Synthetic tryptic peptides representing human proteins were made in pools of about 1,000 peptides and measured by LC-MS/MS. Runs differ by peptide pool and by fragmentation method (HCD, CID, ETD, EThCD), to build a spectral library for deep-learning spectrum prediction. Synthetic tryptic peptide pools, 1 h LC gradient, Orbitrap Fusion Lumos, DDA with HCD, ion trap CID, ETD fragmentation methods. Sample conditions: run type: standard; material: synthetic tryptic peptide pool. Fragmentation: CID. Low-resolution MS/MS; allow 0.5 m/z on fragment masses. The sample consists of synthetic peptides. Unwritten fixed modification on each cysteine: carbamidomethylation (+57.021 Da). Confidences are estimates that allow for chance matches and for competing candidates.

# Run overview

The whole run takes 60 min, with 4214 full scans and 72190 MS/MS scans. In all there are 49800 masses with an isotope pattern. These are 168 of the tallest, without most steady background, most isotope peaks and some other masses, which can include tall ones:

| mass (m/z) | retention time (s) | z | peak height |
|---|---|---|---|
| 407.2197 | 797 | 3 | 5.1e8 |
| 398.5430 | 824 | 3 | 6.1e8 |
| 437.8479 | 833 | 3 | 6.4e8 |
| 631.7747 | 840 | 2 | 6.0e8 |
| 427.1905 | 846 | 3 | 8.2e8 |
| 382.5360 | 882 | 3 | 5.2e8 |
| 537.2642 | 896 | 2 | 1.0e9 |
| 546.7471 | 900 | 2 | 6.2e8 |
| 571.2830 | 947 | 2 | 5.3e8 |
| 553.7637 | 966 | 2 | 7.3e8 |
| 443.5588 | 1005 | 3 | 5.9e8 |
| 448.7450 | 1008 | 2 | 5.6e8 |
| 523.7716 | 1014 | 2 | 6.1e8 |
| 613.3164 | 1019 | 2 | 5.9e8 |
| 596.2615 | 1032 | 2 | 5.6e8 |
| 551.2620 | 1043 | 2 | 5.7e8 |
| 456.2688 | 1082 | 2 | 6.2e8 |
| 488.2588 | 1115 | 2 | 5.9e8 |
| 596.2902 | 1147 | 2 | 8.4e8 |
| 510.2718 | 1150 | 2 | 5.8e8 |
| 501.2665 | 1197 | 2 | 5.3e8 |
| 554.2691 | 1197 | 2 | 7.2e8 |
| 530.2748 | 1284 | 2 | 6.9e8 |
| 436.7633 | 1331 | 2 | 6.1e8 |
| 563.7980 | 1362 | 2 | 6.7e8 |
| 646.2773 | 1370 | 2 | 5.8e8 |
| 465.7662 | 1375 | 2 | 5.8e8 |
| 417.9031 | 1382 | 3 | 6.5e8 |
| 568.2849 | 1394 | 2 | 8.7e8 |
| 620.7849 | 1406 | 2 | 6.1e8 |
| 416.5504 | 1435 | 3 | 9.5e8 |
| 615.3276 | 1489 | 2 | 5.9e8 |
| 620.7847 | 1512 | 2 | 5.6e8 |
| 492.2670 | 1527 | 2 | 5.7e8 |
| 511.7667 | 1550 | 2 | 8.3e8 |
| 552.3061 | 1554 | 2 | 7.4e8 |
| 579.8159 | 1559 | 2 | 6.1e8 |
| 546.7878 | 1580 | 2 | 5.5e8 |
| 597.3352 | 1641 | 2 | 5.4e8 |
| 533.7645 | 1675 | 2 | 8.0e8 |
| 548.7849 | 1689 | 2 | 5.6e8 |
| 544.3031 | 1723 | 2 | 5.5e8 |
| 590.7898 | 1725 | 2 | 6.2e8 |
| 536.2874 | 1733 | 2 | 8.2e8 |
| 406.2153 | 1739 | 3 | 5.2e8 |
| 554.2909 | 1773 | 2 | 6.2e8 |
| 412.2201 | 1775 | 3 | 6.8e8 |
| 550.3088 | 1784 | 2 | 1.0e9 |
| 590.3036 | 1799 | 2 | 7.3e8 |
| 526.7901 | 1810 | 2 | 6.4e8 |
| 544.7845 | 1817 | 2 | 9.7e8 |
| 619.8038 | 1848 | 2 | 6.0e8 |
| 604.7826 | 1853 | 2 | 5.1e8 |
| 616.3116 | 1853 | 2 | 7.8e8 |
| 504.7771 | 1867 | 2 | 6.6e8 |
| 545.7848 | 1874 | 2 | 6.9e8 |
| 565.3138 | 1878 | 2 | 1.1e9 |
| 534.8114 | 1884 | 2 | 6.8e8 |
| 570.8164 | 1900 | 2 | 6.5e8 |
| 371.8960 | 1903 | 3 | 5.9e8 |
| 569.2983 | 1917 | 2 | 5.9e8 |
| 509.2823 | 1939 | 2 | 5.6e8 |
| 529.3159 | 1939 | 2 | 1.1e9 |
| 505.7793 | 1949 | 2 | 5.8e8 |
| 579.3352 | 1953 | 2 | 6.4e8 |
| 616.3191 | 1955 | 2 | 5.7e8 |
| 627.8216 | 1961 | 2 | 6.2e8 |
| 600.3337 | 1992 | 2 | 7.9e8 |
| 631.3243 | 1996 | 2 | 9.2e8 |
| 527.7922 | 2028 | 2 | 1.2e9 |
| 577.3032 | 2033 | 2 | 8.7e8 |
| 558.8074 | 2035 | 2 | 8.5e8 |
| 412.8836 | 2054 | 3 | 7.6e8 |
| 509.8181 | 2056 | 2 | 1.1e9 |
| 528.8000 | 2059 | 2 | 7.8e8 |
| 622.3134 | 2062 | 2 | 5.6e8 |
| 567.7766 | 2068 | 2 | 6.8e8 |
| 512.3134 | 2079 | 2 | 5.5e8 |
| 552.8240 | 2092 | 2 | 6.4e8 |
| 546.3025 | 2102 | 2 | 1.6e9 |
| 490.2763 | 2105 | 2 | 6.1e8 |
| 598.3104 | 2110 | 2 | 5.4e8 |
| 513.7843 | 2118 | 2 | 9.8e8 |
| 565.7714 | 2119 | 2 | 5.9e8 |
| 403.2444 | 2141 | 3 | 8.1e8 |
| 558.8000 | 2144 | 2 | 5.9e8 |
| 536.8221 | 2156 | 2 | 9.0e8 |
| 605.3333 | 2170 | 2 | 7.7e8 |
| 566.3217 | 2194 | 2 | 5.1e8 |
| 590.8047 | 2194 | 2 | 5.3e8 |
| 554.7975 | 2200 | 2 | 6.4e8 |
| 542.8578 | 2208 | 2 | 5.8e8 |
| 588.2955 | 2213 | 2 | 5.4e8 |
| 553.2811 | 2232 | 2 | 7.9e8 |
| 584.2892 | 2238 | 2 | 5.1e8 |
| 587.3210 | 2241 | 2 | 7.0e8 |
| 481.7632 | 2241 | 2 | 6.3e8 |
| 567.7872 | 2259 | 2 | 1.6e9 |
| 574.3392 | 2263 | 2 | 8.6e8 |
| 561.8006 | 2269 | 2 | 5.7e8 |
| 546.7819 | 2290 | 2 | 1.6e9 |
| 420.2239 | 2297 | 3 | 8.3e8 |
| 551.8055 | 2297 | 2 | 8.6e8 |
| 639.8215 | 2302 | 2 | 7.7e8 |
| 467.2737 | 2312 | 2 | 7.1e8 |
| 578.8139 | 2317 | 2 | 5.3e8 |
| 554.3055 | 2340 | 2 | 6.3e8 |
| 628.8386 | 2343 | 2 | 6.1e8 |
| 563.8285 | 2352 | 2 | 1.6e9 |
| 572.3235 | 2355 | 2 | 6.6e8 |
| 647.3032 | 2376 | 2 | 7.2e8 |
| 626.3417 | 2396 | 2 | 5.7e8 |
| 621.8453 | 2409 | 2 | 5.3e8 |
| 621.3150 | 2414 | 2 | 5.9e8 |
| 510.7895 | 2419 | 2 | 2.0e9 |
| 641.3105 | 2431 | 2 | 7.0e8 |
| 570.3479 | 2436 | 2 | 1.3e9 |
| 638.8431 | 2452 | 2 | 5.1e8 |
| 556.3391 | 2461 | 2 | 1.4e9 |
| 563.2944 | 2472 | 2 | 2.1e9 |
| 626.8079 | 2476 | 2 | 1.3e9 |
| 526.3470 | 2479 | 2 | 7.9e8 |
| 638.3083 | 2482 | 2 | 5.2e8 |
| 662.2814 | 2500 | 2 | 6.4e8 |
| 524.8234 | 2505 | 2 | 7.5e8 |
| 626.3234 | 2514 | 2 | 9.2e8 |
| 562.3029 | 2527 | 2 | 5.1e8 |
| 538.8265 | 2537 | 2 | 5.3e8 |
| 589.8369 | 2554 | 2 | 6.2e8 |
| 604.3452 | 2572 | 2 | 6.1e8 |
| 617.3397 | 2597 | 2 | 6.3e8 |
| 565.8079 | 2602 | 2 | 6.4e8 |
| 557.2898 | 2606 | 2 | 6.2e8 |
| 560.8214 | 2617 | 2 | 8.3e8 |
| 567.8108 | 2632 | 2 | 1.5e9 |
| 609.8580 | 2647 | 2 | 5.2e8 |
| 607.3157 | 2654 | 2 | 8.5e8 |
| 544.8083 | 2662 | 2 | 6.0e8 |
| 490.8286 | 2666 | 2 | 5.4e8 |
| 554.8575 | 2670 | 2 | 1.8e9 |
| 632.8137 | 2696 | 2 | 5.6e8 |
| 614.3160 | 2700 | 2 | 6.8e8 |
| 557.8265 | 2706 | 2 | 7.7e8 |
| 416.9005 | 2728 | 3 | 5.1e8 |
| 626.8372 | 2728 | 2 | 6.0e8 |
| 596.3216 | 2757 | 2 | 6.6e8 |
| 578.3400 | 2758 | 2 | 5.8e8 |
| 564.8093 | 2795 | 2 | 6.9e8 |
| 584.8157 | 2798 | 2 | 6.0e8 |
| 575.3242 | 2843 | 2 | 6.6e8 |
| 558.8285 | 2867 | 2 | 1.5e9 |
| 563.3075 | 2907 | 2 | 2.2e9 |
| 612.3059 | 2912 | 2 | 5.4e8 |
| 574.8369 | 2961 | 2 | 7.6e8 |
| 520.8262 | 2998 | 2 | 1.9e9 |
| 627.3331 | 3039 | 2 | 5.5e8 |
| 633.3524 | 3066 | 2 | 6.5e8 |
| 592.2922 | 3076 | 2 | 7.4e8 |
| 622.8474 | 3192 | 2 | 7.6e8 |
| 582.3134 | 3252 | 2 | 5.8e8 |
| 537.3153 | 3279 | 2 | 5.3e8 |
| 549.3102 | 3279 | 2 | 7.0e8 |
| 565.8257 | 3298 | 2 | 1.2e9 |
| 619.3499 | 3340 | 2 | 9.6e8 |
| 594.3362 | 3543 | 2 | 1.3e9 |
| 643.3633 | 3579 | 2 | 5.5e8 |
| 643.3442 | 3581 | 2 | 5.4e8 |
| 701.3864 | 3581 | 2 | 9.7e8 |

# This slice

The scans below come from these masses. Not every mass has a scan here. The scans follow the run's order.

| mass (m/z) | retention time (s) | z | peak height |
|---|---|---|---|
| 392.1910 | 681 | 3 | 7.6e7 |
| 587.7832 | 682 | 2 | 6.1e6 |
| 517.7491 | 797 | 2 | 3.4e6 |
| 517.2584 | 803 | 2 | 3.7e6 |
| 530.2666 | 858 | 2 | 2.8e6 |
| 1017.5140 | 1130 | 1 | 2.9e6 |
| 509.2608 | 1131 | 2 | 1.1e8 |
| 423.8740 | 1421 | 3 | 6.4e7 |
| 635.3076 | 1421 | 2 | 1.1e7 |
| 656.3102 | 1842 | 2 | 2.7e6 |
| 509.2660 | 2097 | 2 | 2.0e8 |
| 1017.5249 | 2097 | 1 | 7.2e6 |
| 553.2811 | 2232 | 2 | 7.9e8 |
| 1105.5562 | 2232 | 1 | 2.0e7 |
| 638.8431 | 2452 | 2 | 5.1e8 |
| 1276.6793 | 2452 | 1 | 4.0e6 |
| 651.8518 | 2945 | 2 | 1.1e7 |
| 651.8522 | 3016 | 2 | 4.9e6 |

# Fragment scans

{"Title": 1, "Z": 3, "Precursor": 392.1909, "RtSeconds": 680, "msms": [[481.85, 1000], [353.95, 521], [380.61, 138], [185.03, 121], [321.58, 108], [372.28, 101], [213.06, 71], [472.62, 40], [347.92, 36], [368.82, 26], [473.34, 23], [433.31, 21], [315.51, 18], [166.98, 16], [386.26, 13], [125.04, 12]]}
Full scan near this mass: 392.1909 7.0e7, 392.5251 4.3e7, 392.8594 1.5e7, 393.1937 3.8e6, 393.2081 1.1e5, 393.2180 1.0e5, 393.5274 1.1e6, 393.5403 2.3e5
Peak labels:
ion	m/z
y6²⁺	368.82
y7²⁺	433.31
y8²⁺	481.85
y8³⁺	321.58
y9³⁺	353.95
b2	213.06
a2	185.03
Assignment: DPPESHSLHR
Confidence in the match: highly likely

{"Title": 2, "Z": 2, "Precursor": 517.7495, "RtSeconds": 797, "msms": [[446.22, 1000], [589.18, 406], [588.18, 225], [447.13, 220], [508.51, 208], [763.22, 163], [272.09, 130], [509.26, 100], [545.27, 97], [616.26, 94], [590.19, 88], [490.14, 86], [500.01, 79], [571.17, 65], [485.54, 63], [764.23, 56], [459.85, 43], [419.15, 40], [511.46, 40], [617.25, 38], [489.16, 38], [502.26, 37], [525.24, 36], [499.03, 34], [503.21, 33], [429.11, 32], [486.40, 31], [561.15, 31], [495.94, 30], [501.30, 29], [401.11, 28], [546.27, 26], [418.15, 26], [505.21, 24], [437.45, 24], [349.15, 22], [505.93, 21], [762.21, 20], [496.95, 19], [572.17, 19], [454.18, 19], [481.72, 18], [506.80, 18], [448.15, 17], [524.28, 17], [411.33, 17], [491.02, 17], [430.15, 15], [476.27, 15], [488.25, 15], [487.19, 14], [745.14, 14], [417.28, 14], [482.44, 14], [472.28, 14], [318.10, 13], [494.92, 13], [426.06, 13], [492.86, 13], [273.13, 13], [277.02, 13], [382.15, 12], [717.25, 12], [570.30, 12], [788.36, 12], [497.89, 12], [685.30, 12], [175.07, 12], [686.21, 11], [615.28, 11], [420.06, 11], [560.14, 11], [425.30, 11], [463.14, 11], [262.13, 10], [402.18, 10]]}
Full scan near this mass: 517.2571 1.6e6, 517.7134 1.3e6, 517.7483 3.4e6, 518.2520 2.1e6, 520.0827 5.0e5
Peak labels:
ion	m/z
y3	349.15
y4	446.22
y5	545.27
y6	616.26
y7	763.22
b3	272.09
b4	419.15
b5	490.14
b6	589.18
y4-NH3	429.11
b4-H2O	401.11
b6-H2O	571.17
parent-H2O²⁺	508.51
b4 M+1	420.06
y4 M+1	447.13
b5 M+1	491.02
y5 M+1	546.27
b6 M+1	590.19
y6 M+1	617.25
y7 M+1	764.23
Assignment: AAQ[Deamidated]M[Oxidation]AVPSSR
Confidence in the match: almost certain

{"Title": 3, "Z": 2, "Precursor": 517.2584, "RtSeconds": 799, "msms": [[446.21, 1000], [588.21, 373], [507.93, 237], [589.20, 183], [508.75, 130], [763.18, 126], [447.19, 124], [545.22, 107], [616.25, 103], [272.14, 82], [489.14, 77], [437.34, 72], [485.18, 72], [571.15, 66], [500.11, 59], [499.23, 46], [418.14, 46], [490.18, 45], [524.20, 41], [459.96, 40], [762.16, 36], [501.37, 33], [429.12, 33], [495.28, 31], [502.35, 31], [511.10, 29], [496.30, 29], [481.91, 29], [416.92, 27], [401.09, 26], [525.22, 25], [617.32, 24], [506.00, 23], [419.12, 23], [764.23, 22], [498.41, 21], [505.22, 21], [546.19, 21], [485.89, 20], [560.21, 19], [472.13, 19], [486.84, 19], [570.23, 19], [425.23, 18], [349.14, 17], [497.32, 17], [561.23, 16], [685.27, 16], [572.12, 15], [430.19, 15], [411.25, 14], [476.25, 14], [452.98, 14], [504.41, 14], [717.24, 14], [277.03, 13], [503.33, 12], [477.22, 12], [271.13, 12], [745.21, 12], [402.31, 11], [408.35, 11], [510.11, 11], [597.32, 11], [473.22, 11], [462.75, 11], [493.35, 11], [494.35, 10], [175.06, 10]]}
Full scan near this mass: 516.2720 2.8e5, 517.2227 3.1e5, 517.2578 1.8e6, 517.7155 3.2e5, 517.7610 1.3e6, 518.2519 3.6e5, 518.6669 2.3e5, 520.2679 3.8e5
Compared with scan 2, the neutral mass is about 0.98 Da lighter. Recurring here: scan 2's y4, y5, y6 and y7.
Peak labels:
ion	m/z
y4	446.21
y5	545.22
y6	616.25
y7	763.18
b4	418.14
b5	489.14
b6	588.21
y4-NH3	429.12
b4-NH3	401.09
b6-NH3	571.15
y4 M+1	447.19
y5 M+1	546.19
b6-NH3 M+1	572.12
b6 M+1	589.20
y6 M+1	617.32
y7 M+1	764.23
Assignment: AAQM[Oxidation]AVPSSR
Confidence in the match: almost certain

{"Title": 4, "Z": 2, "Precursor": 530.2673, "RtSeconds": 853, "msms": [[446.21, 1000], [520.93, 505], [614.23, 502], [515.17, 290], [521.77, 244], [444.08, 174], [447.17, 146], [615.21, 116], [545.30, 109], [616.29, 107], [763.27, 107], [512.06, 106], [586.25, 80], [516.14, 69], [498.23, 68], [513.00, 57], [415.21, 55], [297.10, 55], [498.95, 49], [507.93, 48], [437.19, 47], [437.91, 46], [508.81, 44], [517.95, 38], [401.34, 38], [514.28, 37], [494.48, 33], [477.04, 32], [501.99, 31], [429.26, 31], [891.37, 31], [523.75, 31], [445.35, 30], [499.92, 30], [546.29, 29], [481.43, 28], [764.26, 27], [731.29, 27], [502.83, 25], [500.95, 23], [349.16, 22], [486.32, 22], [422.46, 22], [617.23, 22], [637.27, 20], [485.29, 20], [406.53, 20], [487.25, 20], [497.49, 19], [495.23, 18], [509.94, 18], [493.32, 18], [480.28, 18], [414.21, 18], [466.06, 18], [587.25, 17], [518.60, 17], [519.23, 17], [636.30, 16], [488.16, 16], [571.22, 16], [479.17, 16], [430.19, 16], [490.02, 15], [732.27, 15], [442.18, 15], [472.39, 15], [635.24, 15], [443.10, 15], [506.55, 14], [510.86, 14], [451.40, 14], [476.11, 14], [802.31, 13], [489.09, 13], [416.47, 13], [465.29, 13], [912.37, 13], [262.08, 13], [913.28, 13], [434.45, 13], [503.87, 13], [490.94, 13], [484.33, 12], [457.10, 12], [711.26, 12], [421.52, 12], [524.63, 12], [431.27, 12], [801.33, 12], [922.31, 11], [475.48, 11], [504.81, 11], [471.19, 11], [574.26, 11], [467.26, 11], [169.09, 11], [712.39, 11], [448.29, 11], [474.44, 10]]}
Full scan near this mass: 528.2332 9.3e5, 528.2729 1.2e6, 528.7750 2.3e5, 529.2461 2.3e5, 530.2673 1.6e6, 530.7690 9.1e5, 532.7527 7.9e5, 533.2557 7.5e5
Compared with scan 3, this peptide measures about 26.02 Da heavier. The peaks in common include that scan's y4, y5, y6 and y7. Moved by the same mass: scan 3's b4 to 444.08, b5 to 515.17, b6 to 614.23.
Peak labels:
ion	m/z
y3	349.16
y4	446.21
y5	545.30
y6	616.29
y7	763.27
y8	891.37
b3	297.10
b4	444.08
b5	515.17
b6	614.23
y4-NH3	429.26
b5-NH3	498.23
a6	586.25
parent-H2O²⁺	520.93
y4 M+1	447.17
b5 M+1	516.14
y5 M+1	546.29
b6 M+1	615.21
y6 M+1	617.23
y7 M+1	764.26
Assignment: [Delta:H(2)C(2)]-AAQM[Oxidation]AVPSSR
Confidence in the match: highly likely

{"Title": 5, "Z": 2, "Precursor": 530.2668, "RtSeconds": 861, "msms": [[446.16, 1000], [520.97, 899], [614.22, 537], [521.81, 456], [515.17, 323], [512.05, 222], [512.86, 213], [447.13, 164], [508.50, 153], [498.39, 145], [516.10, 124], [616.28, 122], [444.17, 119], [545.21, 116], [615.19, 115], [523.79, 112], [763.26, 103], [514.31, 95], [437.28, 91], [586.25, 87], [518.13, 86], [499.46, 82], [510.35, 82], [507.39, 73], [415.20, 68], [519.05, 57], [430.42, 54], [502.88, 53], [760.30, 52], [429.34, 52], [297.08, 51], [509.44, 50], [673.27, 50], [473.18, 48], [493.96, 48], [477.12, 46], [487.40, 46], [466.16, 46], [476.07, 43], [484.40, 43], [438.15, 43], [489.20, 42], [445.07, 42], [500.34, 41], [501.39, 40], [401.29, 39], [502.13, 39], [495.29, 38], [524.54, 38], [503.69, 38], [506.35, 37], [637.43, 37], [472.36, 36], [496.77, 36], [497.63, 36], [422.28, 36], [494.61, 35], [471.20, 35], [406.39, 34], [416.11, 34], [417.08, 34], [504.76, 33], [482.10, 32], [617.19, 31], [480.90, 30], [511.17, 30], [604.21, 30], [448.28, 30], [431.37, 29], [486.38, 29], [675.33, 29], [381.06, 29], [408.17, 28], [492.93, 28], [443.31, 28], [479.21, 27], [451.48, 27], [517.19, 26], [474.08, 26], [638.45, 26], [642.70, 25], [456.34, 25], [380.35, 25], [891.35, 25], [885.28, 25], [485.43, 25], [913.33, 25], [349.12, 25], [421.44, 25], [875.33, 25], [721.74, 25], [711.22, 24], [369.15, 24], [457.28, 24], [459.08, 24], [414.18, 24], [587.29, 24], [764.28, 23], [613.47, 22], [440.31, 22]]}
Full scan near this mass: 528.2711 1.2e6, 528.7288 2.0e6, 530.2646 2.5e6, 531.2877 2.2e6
Same precursor as scan 4 and at about the same time. The peaks in common include that scan's b5, b6, y3, y4, y5, y6, y7 and y8.
Peak labels:
ion	m/z
y3	349.12
y4	446.16
y5	545.21
y6	616.28
y7	763.26
y8	891.35
b3	297.08
b4	444.17
b5	515.17
b6	614.22
b7	711.22
b9	885.28
y8-H2O²⁺	437.28
a6	586.25
parent-H2O²⁺	520.97
b4 M+1	445.07
y4 M+1	447.13
b5 M+1	516.10
b6 M+1	615.19
y6 M+1	617.19
y7 M+1	764.28
Assignment: [Delta:H(2)C(2)]-AAQM[Oxidation]AVPSSR
Confidence in the match: highly likely

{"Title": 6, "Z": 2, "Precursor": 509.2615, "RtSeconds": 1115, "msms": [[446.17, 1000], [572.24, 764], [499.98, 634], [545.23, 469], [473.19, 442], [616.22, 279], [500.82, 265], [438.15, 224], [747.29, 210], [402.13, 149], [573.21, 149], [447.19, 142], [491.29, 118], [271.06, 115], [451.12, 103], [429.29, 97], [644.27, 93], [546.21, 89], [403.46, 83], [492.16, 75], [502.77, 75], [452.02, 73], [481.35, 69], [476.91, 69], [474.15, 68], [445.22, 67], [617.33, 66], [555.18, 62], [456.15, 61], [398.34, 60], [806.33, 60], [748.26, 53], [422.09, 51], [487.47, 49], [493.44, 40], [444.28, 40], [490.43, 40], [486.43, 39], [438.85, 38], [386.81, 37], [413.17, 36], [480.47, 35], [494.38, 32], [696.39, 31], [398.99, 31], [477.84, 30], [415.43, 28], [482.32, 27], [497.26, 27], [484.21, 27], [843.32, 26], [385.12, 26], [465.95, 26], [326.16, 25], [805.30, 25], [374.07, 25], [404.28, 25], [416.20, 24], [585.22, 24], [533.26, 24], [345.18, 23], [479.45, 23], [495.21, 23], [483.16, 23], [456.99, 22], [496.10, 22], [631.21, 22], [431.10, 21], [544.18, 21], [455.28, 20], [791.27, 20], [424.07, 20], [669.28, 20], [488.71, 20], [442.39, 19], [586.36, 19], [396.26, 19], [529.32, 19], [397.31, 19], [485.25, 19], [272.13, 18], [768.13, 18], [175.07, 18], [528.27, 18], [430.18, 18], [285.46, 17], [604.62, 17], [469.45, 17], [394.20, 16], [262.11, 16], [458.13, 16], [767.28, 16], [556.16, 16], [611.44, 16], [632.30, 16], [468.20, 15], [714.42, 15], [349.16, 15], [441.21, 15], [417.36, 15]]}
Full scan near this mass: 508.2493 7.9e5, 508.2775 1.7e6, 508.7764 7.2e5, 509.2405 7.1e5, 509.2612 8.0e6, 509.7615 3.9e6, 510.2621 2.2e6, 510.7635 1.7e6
Relative to scan 3, this peptide measures about 15.99 Da lighter. Shared peaks include scan 3's y4, y5 and y6. Shifted by that mass: scan 3's b4 to 402.13, b5 to 473.19, b6 to 572.24, y7 to 747.29.
Peak labels:
ion	m/z
y4	446.17
y5	545.23
y6	616.22
y7	747.29
y8²⁺	438.15
b3	271.06
b4	402.13
b5	473.19
b6	572.24
b9	843.32
b4-NH3	385.12
b5-NH3	456.15
b6-NH3	555.18
y8-H2O²⁺ or y4-NH3	429.29
parent-H2O²⁺	499.98
y4 M+1	447.19
b5-NH3 M+1	456.99
b5 M+1	474.15
y5 M+1	546.21
b6-NH3 M+1	556.16
b6 M+1	573.21
y6 M+1	617.33
y7 M+1	748.26
Assignment: AAQMAVPSSR
Confidence in the match: almost certain

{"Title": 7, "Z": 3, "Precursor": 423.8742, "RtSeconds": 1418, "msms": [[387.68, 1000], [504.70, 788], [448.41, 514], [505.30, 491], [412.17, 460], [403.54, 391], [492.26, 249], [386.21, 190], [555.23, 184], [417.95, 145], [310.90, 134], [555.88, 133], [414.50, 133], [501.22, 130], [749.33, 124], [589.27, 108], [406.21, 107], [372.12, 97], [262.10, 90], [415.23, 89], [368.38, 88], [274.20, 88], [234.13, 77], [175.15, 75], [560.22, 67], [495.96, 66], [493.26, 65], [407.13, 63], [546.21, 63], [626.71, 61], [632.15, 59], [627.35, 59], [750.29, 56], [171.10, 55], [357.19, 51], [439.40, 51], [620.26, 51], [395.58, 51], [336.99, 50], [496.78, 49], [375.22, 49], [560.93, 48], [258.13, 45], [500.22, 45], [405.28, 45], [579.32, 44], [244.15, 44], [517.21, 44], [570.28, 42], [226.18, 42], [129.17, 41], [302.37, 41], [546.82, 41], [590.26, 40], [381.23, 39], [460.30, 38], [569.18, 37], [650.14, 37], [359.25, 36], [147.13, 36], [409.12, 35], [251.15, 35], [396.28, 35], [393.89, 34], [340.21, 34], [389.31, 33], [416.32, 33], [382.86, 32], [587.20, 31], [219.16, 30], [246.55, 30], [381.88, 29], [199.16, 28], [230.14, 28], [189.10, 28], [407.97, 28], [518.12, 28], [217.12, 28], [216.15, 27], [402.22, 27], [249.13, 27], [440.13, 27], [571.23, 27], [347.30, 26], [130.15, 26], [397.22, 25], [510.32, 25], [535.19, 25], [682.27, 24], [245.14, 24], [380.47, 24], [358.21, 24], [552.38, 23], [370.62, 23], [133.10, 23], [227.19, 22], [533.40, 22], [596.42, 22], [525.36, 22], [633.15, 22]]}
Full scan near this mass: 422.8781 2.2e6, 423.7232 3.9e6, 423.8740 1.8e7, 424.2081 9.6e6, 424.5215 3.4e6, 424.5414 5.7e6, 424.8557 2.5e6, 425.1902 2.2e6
Peak labels:
ion	m/z
y1	175.15
y2	274.20
y4	492.26
y5²⁺	310.90
y6²⁺	368.38
y7²⁺	448.41
y8²⁺	504.70
y9²⁺	555.23
b2	262.10
b3	375.22
b4	535.19
b5	650.14
parent-H2O³⁺	417.95
y4 M+1	493.26
Assignment: CTICDKAFVR
Confidence in the match: almost certain

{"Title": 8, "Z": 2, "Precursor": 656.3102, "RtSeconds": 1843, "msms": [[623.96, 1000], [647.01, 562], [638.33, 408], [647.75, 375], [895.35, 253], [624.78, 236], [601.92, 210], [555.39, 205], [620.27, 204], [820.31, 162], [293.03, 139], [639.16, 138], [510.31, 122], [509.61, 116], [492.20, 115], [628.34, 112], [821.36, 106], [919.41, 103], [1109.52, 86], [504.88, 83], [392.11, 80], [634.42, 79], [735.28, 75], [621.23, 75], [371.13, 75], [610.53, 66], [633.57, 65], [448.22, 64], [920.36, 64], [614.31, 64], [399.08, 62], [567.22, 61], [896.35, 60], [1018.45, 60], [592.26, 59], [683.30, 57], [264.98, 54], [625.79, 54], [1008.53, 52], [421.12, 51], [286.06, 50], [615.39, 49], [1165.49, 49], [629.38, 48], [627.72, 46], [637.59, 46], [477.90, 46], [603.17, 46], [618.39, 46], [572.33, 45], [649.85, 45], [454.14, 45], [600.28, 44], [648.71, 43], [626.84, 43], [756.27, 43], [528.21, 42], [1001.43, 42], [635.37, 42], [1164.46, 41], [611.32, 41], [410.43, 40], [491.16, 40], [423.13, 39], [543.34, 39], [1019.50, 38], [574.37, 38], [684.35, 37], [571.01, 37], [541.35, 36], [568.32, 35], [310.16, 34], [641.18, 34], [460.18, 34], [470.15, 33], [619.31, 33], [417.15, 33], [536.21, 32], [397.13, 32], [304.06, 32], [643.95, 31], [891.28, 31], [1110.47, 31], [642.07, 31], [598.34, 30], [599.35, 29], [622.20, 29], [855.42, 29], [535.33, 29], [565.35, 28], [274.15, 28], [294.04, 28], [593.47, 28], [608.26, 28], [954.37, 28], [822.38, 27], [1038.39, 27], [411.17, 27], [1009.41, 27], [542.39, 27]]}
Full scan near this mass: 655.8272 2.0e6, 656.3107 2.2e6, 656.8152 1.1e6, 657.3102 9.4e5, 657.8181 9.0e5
Relative to scan 7, the neutral mass is about 42.01 Da heavier. Shared peaks include that scan's y2, y4, y8²⁺ and y9²⁺. Moved by the same mass: that scan's b2 to 304.06, b3 to 417.15.
Peak labels:
ion	m/z
y2	274.15
y3	421.12
y4	492.20
y5	620.27
y6	735.28
y7	895.35
y8	1008.53
y8²⁺	504.88
y9	1109.52
y9²⁺	555.39
b2	304.06
b3	417.15
b6	820.31
b7	891.28
b8	1038.39
b2-H2O	286.06
b3-H2O	399.08
parent-H2O²⁺	647.01
y5 M+1	621.23
b6 M+1	821.36
y7 M+1	896.35
y8 M+1	1009.41
y9 M+1	1110.47
Assignment: [Acetyl]-CTICDKAFVR
Confidence in the match: highly likely

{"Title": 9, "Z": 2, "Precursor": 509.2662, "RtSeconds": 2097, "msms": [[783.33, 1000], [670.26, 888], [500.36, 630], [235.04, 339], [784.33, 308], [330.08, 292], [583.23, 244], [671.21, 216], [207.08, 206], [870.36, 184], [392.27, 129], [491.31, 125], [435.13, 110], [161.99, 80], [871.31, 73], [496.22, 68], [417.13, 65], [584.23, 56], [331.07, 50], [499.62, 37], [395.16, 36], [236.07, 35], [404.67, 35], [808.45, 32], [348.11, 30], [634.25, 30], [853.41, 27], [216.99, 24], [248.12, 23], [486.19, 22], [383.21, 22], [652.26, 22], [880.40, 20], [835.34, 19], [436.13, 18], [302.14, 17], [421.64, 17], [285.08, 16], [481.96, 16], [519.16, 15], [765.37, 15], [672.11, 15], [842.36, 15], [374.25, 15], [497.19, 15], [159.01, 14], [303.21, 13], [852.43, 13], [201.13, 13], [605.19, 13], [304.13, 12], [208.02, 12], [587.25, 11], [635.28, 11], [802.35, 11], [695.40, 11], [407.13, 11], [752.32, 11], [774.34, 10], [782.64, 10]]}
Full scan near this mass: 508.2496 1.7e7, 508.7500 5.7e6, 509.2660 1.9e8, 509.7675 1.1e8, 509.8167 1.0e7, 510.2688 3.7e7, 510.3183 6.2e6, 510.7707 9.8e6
Peak labels:
ion	m/z
y2	248.12
y3	395.16
y4	496.22
y5	583.23
y6	670.26
y7	783.33
y7²⁺	392.27
y8	870.36
b2	235.04
b3	348.11
b4	435.13
b8	871.31
y6-H2O	652.26
y7-H2O²⁺	383.21
b2-H2O	216.99
b3-H2O	330.08
b4-H2O	417.13
a2	207.08
parent-H2O²⁺	500.36
b4 M+1	436.13
y4 M+1	497.19
y5 M+1	584.23
y6 M+1	671.21
y7 M+1	784.33
Assignment: FSISSTFTK
Confidence in the match: almost certain

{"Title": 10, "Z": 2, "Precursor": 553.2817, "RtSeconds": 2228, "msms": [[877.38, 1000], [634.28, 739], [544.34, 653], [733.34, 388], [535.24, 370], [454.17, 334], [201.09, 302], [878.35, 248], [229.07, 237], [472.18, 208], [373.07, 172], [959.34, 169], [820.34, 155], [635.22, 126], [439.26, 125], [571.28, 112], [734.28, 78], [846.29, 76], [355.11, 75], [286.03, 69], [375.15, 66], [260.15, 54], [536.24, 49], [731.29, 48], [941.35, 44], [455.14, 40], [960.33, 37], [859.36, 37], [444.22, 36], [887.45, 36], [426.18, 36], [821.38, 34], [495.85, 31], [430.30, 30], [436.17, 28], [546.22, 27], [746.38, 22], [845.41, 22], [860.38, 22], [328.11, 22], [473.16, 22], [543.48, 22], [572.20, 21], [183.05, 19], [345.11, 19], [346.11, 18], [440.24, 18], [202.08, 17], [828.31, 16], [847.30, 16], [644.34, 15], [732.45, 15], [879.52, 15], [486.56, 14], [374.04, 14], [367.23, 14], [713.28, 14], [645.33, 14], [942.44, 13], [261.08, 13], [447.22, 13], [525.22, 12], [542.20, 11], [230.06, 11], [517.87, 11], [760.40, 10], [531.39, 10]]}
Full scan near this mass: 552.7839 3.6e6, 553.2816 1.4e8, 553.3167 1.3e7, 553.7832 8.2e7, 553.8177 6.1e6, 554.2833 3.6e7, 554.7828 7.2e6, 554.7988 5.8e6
Peak labels:
ion	m/z
y2	260.15
y3	375.15
y4	535.24
y5	634.28
y6	733.34
y7	820.34
y8	877.38
y8²⁺	439.26
y9²⁺	495.85
b2	229.07
b3	286.03
b4	373.07
b5	472.18
b6	571.28
b7	731.29
b8	846.29
b9	959.34
y8-H2O	859.36
b4-H2O	355.11
b5-H2O	454.17
b9-H2O	941.35
a2	201.09
a5	444.22
parent-H2O²⁺	544.34
b4 M+1	374.04
b5-H2O M+1	455.14
b5 M+1	473.16
y4 M+1	536.24
b6 M+1	572.20
y5 M+1	635.22
b7 M+1	732.45
y6 M+1	734.28
y7 M+1	821.38
b8 M+1	847.30
y8 M+1	878.35
b9-H2O M+1	942.44
b9 M+1	960.33
Assignment: DLGSVVCDIK
Confidence in the match: almost certain

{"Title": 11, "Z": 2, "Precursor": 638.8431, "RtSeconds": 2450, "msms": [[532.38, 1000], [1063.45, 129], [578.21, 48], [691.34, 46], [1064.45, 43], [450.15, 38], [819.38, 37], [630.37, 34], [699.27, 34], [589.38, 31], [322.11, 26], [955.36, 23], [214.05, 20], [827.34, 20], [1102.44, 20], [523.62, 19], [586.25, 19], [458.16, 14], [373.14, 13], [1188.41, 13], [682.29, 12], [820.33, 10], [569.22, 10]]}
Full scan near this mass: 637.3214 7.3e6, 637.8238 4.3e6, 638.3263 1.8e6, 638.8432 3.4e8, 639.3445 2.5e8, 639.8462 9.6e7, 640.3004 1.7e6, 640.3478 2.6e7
Peak labels:
ion	m/z
y2	322.11
y3	450.15
y4	578.21
y5	691.34
y6	819.38
y8	1063.45
y8²⁺	532.38
y9²⁺	589.38
b2	214.05
b4	458.16
b5	586.25
b6	699.27
b7	827.34
b8	955.36
b9	1102.44
b5-NH3	569.22
b6-NH3	682.29
y6 M+1	820.33
y8 M+1	1064.45
Assignment: VNPFQLQQFR
Confidence in the match: almost certain

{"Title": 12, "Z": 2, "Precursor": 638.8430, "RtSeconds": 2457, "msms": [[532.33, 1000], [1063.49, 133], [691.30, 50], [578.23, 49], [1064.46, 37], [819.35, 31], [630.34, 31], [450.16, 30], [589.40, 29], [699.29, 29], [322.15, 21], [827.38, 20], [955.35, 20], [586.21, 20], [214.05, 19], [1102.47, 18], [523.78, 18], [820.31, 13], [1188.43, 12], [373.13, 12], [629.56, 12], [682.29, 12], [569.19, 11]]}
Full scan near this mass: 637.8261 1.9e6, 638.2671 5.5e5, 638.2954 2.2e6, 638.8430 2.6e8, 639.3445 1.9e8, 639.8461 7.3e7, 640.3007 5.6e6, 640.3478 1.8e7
Same precursor as scan 11 and at about the same time. The peaks in common include that scan's y2, y3, y4, y5, y6, y8, y8²⁺ and y9²⁺.
Peak labels:
ion	m/z
y2	322.15
y3	450.16
y4	578.23
y5	691.30
y6	819.35
y8	1063.49
y8²⁺	532.33
y9²⁺	589.40
b2	214.05
b5	586.21
b6	699.29
b7	827.38
b8	955.35
b9	1102.47
b5-NH3	569.19
b6-NH3	682.29
y6 M+1	820.31
y8 M+1	1064.46
Assignment: VNPFQLQQFR
Confidence in the match: almost certain

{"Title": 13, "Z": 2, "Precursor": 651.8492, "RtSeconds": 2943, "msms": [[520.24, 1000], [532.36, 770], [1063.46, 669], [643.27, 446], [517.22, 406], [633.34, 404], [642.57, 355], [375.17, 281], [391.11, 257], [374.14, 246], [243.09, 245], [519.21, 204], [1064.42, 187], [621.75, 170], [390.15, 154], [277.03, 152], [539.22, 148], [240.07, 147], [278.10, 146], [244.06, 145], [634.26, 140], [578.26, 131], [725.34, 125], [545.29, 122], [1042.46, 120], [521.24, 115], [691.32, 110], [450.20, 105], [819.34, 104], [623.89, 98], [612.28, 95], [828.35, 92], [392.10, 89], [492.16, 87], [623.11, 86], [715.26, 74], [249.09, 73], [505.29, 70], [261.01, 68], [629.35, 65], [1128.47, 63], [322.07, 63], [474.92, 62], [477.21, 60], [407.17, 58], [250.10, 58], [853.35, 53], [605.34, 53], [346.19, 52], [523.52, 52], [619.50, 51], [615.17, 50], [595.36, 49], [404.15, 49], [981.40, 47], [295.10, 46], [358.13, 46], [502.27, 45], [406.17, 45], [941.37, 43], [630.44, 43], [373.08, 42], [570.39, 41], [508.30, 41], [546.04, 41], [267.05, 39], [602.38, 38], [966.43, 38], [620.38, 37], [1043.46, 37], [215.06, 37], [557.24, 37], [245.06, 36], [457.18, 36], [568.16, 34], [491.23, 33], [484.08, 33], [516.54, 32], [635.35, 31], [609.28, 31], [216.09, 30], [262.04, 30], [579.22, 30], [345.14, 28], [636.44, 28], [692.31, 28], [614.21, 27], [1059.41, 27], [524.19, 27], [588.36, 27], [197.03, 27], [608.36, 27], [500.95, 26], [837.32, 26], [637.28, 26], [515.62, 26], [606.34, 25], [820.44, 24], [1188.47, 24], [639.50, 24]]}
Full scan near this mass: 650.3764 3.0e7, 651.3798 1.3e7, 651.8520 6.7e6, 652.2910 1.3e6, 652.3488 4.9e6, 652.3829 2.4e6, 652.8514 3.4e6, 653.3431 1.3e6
Relative to scan 11, the neutral mass is about 26.01 Da heavier. Recurring here: that scan's y2, y3, y4, y5, y6, y8 and y8²⁺. Moved by the same mass: scan 11's b2 to 240.07, b5 to 612.28, b6 to 725.34, b7 to 853.35, b8 to 981.40.
Peak labels:
ion	m/z
y2	322.07
y3	450.20
y4	578.26
y5	691.32
y6	819.34
y7	966.43
y8	1063.46
y8²⁺	532.36
b2	240.07
b5	612.28
b6	725.34
b7	853.35
b8	981.40
b9	1128.47
parent-H2O²⁺	643.27
y4 M+1	579.22
y5 M+1	692.31
y6 M+1	820.44
y8 M+1	1064.42
Assignment: [Delta:H(2)C(2)]-VNPFQLQQFR
Confidence in the match: about even

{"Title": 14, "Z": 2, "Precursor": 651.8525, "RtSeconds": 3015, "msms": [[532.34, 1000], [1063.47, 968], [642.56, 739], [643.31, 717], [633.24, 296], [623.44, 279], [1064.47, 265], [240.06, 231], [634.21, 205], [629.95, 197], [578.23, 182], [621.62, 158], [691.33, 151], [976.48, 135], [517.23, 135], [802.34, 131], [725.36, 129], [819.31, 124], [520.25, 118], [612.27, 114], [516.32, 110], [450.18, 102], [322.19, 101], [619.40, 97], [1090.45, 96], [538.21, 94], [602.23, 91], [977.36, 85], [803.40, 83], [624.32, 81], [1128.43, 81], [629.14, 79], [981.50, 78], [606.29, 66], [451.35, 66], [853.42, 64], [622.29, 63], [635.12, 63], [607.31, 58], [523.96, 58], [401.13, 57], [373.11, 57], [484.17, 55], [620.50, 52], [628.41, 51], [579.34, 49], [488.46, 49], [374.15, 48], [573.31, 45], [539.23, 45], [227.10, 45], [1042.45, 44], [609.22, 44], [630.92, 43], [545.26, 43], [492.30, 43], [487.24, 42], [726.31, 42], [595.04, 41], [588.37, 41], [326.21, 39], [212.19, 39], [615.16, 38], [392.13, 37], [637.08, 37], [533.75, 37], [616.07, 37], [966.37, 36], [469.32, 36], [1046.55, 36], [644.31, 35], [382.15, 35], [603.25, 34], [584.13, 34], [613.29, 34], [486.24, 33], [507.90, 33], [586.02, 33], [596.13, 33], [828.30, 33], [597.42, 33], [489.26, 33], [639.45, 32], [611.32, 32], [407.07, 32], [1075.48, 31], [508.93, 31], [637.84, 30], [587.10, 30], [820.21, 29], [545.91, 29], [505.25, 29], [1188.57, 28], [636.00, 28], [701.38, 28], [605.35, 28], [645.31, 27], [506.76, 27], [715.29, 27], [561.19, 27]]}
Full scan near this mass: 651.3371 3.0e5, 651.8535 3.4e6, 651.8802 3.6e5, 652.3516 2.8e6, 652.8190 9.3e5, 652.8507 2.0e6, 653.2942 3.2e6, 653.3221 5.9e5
Compared with scan 11, the neutral mass is about 26.02 Da heavier. Recurring here: scan 11's y2, y3, y4, y5, y6, y8 and y8²⁺. Shifted by that mass: that scan's b2 to 240.06, b4 to 484.17, b5 to 612.27, b6 to 725.36, b7 to 853.42.
Peak labels:
ion	m/z
y2	322.19
y3	450.18
y4	578.23
y5	691.33
y6	819.31
y7	966.37
y8	1063.47
y8²⁺	532.34
b2	240.06
b4	484.17
b5	612.27
b6	725.36
b7	853.42
b8	981.50
b9	1128.43
y4-NH3	561.19
y6-NH3	802.34
parent-H2O²⁺	642.56
y4 M+1	579.34
b5 M+1	613.29
b6 M+1	726.31
y6-NH3 M+1	803.40
y6 M+1	820.21
y8 M+1	1064.47
Assignment: [Delta:H(2)C(2)]-VNPFQLQQFR
Confidence in the match: more likely than not

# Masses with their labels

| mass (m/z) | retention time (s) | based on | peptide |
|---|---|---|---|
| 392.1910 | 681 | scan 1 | DPPESHSLHR |
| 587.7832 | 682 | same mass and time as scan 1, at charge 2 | DPPESHSLHR |
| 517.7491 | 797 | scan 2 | AAQ[Deamidated]M[Oxidation]AVPSSR |
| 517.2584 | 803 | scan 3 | AAQM[Oxidation]AVPSSR |
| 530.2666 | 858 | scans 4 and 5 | [Delta:H(2)C(2)]-AAQM[Oxidation]AVPSSR |
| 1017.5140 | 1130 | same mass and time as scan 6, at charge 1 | AAQMAVPSSR |
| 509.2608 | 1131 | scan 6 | AAQMAVPSSR |
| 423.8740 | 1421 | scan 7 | CTICDKAFVR |
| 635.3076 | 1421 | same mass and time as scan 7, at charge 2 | CTICDKAFVR |
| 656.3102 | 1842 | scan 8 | [Acetyl]-CTICDKAFVR |
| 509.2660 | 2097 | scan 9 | FSISSTFTK |
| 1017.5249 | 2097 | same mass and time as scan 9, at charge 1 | FSISSTFTK |
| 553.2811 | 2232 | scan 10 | DLGSVVCDIK |
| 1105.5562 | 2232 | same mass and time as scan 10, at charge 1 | DLGSVVCDIK |
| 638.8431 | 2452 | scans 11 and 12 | VNPFQLQQFR |
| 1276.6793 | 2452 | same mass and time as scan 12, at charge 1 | VNPFQLQQFR |
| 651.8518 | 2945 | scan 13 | [Delta:H(2)C(2)]-VNPFQLQQFR (uncertain) |
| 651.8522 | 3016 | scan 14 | [Delta:H(2)C(2)]-VNPFQLQQFR (uncertain) |